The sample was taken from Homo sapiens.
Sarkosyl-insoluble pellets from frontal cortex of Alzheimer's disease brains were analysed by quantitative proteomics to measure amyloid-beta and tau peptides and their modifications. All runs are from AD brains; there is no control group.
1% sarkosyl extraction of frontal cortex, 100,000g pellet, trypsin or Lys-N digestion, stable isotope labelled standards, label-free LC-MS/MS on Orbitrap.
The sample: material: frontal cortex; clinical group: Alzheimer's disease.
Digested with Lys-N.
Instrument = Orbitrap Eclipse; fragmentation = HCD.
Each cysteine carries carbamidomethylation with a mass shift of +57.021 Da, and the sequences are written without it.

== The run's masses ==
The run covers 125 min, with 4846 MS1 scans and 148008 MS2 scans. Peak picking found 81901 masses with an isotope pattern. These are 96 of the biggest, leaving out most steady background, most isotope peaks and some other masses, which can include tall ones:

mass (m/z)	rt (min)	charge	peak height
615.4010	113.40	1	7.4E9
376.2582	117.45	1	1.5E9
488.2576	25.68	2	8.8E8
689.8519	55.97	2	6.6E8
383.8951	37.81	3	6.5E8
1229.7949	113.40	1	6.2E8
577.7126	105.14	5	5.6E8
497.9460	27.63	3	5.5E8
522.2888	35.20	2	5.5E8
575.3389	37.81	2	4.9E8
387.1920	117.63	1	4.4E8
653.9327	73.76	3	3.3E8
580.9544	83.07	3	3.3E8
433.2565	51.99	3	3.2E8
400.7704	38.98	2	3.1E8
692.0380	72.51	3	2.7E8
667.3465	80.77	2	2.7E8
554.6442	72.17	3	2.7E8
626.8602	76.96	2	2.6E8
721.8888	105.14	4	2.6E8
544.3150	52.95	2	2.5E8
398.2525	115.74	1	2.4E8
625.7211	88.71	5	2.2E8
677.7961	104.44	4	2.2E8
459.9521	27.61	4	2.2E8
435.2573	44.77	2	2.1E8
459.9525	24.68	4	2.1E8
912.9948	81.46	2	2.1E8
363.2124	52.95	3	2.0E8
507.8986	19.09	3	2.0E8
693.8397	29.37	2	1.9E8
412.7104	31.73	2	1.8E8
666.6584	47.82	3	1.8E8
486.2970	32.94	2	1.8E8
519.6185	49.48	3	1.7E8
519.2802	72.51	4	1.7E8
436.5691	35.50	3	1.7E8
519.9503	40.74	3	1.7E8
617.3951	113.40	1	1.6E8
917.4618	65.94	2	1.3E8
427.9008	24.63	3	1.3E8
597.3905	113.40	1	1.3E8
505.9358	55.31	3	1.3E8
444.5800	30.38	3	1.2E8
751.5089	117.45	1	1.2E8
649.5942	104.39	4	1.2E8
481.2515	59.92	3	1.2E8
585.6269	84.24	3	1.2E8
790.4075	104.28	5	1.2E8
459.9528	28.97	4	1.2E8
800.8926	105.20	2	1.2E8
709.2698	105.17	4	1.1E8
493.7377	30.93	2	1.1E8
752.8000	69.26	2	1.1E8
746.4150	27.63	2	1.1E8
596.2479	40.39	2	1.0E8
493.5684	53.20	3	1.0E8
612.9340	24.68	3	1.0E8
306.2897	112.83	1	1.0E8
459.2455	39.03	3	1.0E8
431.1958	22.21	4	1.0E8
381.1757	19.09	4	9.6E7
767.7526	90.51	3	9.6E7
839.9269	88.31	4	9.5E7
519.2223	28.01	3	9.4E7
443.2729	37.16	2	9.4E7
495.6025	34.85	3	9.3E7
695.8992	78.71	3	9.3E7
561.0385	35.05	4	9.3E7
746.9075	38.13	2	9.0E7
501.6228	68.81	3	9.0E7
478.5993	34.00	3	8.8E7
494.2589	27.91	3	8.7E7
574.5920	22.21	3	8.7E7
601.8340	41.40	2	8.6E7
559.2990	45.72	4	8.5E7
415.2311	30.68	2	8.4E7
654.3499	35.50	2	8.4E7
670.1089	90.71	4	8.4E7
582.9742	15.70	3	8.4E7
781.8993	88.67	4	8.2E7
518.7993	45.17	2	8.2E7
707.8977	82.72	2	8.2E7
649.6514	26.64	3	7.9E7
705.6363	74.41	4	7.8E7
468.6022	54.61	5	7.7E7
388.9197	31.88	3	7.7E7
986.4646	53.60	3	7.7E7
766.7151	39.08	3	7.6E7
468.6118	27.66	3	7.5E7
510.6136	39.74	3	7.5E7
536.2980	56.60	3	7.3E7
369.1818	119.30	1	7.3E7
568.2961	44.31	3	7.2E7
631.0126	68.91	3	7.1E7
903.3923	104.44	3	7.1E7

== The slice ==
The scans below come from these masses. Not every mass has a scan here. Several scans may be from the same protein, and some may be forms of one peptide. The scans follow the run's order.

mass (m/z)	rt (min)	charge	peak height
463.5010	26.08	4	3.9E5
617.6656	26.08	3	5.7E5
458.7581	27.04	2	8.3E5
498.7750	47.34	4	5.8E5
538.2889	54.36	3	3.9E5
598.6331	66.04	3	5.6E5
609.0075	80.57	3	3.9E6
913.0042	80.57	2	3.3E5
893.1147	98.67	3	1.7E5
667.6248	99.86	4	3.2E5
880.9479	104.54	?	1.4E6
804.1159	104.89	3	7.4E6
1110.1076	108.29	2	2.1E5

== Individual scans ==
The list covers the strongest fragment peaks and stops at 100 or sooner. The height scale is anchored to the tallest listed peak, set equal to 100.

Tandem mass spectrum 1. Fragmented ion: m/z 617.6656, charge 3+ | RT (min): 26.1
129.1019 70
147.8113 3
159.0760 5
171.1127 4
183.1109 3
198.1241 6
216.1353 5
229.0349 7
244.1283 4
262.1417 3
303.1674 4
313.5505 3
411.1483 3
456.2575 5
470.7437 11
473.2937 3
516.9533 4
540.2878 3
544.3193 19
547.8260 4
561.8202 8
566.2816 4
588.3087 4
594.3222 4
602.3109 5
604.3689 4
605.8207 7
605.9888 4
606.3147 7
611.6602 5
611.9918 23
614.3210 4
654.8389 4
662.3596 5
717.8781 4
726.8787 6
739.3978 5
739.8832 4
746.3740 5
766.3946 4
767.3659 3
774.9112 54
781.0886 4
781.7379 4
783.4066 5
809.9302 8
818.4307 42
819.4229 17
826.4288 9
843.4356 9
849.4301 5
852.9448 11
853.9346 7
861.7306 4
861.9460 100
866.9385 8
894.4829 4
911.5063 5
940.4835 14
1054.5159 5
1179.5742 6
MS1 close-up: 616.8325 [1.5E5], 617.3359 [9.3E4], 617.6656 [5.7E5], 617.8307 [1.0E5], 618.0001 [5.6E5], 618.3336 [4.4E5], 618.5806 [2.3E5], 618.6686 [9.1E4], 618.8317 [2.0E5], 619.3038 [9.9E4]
Fragment annotation:
544.3193  y5
746.3740  y7
843.4356  y8
940.4835  y9
470.7437  y9++
1054.5159  y10
605.8207  y11++
662.3596  y12++
774.9112  y14++
818.4307  y15++
861.9460  y16++
216.1353  b2
303.1674  b3
911.5063  b8
456.2575  b8++
739.3978  b14++
717.8781  y13-NH3++
766.3946  y14-NH3++
809.9302  y15-NH3++
852.9448  y16-H2O++
198.1241  b2-H2O
894.4829  b8-NH3
588.3087  b11-NH3++
611.6602  parent-H2O+++
611.9918  parent-NH3+++
171.1127  AV internal
Proposed sequence: KSSPQIRNPPSDAVQRA
Posterior probability: 99%

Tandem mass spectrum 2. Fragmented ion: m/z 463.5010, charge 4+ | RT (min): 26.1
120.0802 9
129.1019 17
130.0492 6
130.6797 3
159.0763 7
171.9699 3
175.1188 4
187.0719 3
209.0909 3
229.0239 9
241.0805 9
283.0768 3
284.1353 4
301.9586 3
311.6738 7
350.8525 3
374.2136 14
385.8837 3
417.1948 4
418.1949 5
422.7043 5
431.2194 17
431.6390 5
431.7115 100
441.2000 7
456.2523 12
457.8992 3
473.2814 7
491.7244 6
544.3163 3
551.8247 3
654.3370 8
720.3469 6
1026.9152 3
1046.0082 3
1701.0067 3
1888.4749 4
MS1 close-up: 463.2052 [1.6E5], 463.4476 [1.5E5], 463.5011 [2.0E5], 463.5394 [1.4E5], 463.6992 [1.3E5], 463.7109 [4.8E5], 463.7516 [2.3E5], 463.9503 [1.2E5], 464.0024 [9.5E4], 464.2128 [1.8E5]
Fragment annotation:
374.2136  y3
473.2814  y4
544.3163  y5
456.2523  b8++
654.3370  b12++
Proposed sequence: KSSPQIRNPPSDAVQRA
Posterior probability: 90%

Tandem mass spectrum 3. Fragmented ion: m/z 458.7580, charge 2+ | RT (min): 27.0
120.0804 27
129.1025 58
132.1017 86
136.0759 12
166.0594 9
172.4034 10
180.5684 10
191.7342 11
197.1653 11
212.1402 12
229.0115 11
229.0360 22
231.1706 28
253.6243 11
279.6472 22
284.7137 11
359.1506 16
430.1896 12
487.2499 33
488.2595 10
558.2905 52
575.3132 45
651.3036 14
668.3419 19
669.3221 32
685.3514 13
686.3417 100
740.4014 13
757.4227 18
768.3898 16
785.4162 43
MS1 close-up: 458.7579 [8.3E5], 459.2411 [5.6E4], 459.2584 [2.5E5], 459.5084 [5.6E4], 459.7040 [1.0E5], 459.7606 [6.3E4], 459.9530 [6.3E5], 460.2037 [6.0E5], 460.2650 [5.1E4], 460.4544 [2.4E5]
Fragment annotation:
132.1017  y1
231.1706  y2
487.2499  b4
558.2905  b5
279.6472  b5++
686.3417  b6
785.4162  b7
212.1402  b2-H2O
668.3419  b6-H2O
669.3221  b6-NH3
768.3898  b7-NH3
757.4227  a7
430.1896  TQEA internal
Proposed sequence: KTQEAQVL
Posterior probability: 98%

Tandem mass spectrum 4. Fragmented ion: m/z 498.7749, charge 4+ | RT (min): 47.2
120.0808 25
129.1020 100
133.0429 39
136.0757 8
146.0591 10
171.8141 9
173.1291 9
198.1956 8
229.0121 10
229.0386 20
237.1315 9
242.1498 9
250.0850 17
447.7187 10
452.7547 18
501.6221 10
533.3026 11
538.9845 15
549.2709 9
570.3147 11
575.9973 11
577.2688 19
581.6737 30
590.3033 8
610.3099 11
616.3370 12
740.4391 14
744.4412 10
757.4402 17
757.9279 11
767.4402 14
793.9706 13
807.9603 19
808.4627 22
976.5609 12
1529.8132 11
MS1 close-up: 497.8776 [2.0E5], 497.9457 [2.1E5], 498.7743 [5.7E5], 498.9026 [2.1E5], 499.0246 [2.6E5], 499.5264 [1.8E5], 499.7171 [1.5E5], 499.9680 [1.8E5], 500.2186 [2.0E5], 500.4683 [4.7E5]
Fragment annotation:
250.0850  y2
767.4402  b7
452.7547  b8++
807.9603  b14++
538.9845  b14+++
581.6737  b15+++
133.0429  imm(C(cam))
808.4627  b14++ 13C
Proposed sequence: KTVSTLHHVLQRTIQCA
Posterior probability: 90%

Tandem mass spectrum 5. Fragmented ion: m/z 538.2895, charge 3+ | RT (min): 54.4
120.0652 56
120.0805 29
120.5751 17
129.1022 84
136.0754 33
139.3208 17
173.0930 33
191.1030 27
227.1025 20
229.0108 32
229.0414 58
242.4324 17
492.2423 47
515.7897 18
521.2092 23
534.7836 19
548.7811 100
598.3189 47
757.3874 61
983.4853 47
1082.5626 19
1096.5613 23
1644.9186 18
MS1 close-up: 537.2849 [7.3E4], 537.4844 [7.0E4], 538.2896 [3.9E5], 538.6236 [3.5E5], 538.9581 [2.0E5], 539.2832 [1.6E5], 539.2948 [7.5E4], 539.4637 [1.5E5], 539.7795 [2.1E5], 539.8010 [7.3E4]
Fragment annotation:
120.0652  y1
191.1030  y2
757.3874  b6
983.4853  b8
492.2423  b8++
1096.5613  b9
548.7811  b9++
598.3189  b10++
173.0930  y2-H2O
227.1025  PE internal
Proposed sequence: KRDIEDPEIVVQAT
Posterior probability: 90%

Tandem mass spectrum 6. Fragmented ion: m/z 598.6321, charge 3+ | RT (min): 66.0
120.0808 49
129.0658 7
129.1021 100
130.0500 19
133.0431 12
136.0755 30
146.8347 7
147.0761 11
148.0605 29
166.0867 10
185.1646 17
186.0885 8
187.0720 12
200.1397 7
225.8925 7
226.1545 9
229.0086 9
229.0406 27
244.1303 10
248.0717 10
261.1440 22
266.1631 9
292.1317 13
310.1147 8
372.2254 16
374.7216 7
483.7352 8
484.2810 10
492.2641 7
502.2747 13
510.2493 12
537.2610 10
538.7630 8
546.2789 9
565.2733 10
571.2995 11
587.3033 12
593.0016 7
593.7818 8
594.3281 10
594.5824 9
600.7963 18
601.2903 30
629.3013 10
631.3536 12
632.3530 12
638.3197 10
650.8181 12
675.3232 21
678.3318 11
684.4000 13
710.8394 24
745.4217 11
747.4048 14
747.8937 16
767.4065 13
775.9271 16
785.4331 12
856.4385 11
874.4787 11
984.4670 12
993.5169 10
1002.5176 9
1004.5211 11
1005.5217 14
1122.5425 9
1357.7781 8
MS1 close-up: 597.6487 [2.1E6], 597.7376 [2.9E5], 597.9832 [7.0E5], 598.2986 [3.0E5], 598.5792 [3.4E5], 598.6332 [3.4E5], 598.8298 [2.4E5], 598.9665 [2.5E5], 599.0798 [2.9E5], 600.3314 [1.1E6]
Fragment annotation:
148.0605  y1
261.1440  y2
244.1303  b2
565.2733  b9++
600.7963  b10++
710.8394  b12++
130.0500  y1-H2O
133.0431  imm(C(cam))
136.0755  imm(Y)
Proposed sequence: KDERCQQLAAYGILE
Posterior probability: 90%

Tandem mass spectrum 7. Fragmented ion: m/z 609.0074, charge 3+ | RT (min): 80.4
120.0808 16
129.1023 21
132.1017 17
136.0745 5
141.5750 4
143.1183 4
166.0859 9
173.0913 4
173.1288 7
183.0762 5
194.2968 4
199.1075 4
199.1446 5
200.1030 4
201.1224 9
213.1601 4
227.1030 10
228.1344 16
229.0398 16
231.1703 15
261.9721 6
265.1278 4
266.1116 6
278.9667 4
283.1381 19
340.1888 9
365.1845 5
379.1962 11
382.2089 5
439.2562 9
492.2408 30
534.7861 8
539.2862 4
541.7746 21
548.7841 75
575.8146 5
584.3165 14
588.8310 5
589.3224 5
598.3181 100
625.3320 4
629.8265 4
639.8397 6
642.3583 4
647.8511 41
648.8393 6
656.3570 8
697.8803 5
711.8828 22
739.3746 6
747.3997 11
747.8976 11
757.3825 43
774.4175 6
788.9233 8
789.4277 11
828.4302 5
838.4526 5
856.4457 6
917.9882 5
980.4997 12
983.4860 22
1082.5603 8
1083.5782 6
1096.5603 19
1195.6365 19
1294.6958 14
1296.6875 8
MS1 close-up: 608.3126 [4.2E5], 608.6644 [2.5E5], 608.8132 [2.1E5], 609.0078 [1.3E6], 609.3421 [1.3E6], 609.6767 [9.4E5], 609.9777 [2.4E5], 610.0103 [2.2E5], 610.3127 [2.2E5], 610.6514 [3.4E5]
Compared with scan 5, this peptide measures about 212.15 Da heavier. Shared peaks include that scan's b6, b8, b8++, b9, b9++ and b10++.
Fragment annotation:
132.1017  y1
231.1703  y2
642.3583  b5
757.3825  b6
379.1962  b6++
983.4860  b8
492.2408  b8++
1096.5603  b9
548.7841  b9++
1195.6365  b10
598.3181  b10++
1294.6958  b11
647.8511  b11++
711.8828  b12++
747.3997  b13++
213.1601  y2-H2O
625.3320  b5-NH3
739.3746  b6-H2O
788.9233  b14-H2O++
838.4526  b15-H2O++
173.0913  AT internal
173.1288  TV-CO internal
199.1075  PE-CO internal
199.1446  VV internal
200.1030  QA internal
201.1224  TV internal
227.1030  PE internal
228.1344  VQ internal
340.1888  PEI internal
439.2562  PEIV internal
747.8976  b13++ 13C
789.4277  b14-H2O++ 13C
Proposed sequence: KRDIEDPEIVVQATVL
Posterior probability: 99%

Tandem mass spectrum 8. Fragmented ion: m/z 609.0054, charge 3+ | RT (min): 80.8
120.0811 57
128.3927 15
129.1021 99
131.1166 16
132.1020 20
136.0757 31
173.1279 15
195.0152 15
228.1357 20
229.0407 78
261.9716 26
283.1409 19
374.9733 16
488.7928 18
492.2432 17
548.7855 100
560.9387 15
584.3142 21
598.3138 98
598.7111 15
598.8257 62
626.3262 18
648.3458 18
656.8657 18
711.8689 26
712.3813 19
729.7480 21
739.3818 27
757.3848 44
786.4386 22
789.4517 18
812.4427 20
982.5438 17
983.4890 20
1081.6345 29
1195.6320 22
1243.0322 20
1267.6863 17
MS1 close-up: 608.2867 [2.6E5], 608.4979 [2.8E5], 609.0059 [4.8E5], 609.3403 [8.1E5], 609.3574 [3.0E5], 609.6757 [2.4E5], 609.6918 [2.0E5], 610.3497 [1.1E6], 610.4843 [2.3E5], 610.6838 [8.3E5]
Same precursor as scan 7 and at about the same time. Shared peaks include scan 7's b6, b8++, b9++, b10, b10++ and y1.
Fragment annotation:
132.1020  y1
757.3848  b6
492.2432  b8++
548.7855  b9++
1195.6320  b10
598.3138  b10++
Proposed sequence: KRDIEDPEIVVQATVL
Posterior probability: 90%

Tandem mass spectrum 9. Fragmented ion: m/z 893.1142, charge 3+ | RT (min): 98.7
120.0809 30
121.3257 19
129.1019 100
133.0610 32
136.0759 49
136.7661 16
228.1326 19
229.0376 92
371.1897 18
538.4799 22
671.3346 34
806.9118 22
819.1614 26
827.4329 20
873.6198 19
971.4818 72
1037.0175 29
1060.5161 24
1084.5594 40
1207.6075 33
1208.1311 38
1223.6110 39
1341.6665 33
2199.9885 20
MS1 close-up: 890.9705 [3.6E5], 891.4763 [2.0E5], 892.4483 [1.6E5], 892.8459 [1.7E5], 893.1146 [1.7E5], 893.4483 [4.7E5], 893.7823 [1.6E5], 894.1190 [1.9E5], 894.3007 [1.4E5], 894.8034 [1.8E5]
Fragment annotation:
133.0610  y1
1060.5161  y9
971.4818  b9
1084.5594  b10
1341.6665  b12
671.3346  b12++
1037.0175  b18++
1207.6075  b21++
228.1326  QV internal
371.1897  ELQ internal
136.0759  imm(Y)
Proposed sequence: KGQVLNSDELQELYEGLRLNNMN
Posterior probability: 90%

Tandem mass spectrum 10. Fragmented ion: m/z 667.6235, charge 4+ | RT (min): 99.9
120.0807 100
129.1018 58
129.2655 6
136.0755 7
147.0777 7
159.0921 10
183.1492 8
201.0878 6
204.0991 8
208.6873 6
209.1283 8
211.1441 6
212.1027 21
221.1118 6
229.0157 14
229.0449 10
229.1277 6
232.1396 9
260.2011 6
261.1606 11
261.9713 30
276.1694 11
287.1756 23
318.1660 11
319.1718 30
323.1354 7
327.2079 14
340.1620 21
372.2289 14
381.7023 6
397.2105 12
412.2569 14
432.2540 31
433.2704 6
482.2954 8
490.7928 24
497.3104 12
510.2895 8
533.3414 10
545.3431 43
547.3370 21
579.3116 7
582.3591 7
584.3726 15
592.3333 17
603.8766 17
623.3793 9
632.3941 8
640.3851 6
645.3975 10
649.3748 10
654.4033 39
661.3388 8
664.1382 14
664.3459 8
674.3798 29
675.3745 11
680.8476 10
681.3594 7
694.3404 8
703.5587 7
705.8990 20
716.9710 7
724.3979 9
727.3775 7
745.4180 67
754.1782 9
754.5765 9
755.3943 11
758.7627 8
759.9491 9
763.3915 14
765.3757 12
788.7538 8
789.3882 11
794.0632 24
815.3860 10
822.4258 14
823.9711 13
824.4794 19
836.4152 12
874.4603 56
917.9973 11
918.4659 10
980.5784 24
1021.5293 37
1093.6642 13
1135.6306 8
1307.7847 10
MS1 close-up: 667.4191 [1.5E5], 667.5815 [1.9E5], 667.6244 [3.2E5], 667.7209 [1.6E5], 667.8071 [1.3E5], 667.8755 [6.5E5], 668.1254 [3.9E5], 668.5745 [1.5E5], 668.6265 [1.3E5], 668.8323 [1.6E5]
Fragment annotation:
232.1396  y2
319.1718  y3
432.2540  y4
545.3431  y5
674.3798  y6
745.4180  y7
874.4603  y8
1021.5293  y9
680.8476  y12++
584.3726  b5
433.2704  b8++
980.5784  b9
490.7928  b9++
1093.6642  b10
547.3370  b10++
603.8766  b11++
1307.7847  b12
654.4033  b12++
759.9491  b14++
823.9711  b15++
645.3975  b12-H2O++
183.1492  PL-CO internal
201.0878  EA internal
211.1441  PL internal
212.1027  PN internal
340.1620  PNQ internal
397.2105  PLAD internal
510.2895  PLADI internal
623.3793  PLADII internal
120.0807  imm(F)
824.4794  b15++ 13C
Proposed sequence: KEKVVPLADIITPNQFEAELLSGR
Posterior probability: 99%

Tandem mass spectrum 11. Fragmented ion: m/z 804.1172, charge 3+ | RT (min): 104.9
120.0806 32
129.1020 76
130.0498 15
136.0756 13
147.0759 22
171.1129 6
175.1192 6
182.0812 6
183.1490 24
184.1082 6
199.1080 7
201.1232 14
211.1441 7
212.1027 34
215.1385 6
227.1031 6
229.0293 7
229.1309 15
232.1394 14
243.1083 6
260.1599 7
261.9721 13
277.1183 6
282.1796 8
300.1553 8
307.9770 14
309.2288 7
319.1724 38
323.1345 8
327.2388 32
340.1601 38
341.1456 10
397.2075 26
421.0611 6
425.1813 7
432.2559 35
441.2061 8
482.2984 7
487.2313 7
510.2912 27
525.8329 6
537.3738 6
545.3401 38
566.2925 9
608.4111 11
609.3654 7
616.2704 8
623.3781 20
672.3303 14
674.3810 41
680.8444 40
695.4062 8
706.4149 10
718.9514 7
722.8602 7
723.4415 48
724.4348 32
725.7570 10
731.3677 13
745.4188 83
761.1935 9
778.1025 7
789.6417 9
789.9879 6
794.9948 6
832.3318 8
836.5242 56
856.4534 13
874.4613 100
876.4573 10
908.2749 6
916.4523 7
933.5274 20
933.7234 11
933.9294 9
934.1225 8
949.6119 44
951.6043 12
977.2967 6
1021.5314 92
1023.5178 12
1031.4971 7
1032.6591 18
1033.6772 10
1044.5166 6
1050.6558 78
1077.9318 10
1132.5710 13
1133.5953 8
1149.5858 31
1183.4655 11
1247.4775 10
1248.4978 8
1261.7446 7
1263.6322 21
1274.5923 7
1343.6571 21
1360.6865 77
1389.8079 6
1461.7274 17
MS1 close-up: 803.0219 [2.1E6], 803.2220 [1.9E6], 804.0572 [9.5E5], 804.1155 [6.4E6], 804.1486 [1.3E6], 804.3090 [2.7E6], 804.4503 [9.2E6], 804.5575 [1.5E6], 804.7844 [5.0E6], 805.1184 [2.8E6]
Relative to scan 10, the neutral mass is about 257.14 Da lighter. The peaks in common include scan 10's y3, y4, y5, y6, y7, y8, y9 and y12++. Moved by the same mass, divided by the ion's charge: scan 10's b5 to 327.2388 (b3 here), b9 to 723.4415 (b7 here), b10 to 836.5242 (b8 here), b12 to 1050.6558 (b10 here), b12++ to 525.8329 (b10++ here).
Fragment annotation:
175.1192  y1
232.1394  y2
319.1724  y3
432.2559  y4
545.3401  y5
674.3810  y6
745.4188  y7
874.4613  y8
1021.5314  y9
1149.5858  y10
1263.6322  y11
1360.6865  y12
680.8444  y12++
1461.7274  y13
731.3677  y13++
327.2388  b3
537.3738  b5
608.4111  b6
723.4415  b7
836.5242  b8
949.6119  b9
1050.6558  b10
525.8329  b10++
1261.7446  b12
1389.8079  b13
695.4062  b13++
856.4534  y8-H2O
1132.5710  y10-NH3
566.2925  y10-H2O++
1343.6571  y12-NH3
672.3303  y12-NH3++
722.8602  y13-NH3++
211.1441  b2-NH3
309.2288  b3-H2O
706.4149  b7-NH3
171.1129  TP-CO internal
184.1082  PN-CO internal
199.1080  TP internal
201.1232  LS internal
212.1027  PN internal
215.1385  IT internal
243.1083  NQ internal
277.1183  FE internal
282.1796  PLA internal
300.1553  LAD internal
340.1601  PNQ internal
397.2075  PLAD internal
441.2061  TPNQ internal
487.2313  PNQF internal
510.2912  PLADI internal
616.2704  PNQFE internal
623.3781  PLADII internal
120.0806  imm(F)
Proposed sequence: KVVPLADIITPNQFEAELLSGR
Posterior probability: 99%

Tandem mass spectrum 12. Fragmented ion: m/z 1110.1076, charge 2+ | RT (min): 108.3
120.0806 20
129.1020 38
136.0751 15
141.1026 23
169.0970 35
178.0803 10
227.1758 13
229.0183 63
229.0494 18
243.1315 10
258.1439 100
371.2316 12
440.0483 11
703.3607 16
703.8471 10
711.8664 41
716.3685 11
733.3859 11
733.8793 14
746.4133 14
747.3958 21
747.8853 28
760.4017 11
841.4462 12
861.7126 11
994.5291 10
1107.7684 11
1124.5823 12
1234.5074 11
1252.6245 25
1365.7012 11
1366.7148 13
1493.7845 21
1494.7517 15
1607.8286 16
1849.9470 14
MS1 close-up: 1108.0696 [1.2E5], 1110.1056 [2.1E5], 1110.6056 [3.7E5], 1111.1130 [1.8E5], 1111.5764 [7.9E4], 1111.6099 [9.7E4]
Fragment annotation:
258.1439  y3
371.2316  y4
746.4133  b6
994.5291  b8
1252.6245  b10
1365.7012  b11
711.8664  b12++
1493.7845  b13
747.3958  b13++
703.3607  b12-NH3++
141.1026  PA-CO internal
169.0970  PA internal
227.1758  LL internal
243.1315  EL internal
120.0806  imm(F)
136.0751  imm(Y)
1366.7148  b11 13C
Proposed sequence: KLYNNITFEELGALLEIPAA
Posterior probability: 90%

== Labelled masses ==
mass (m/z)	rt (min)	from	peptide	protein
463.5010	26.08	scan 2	KSSPQIRNPPSDAVQRA	CASK
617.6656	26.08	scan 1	KSSPQIRNPPSDAVQRA	CASK
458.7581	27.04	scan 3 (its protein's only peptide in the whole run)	KTQEAQVL	STMN3 (rests on one peptide)
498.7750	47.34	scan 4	KTVSTLHHVLQRTIQCA	PDXK
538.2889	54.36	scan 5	KRDIEDPEIVVQAT	PDXK
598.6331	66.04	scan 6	KDERCQQLAAYGILE	COPS4
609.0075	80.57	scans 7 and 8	KRDIEDPEIVVQATVL	PDXK
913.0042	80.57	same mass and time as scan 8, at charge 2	KRDIEDPEIVVQATVL	PDXK
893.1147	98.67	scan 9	KGQVLNSDELQELYEGLRLNNMN	PDXK
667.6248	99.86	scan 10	KEKVVPLADIITPNQFEAELLSGR	PDXK
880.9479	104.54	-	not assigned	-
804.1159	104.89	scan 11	KVVPLADIITPNQFEAELLSGR	PDXK
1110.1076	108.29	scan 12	KLYNNITFEELGALLEIPAA	COPS4

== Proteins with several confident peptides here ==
- Scans 4, 5, 7, 8, 9, 10 and 11: 6 peptides of Pyridoxal kinase (PDXK, O00764). These scans cover residues 53-75, 137-160, 258-274 and 297-312 of its 312 residues.
- Scans 6 and 12: 2 peptides of COP9 signalosome complex subunit 4 (COPS4, Q9BT78). These scans cover residues 251-265 and 314-333 of its 406 residues.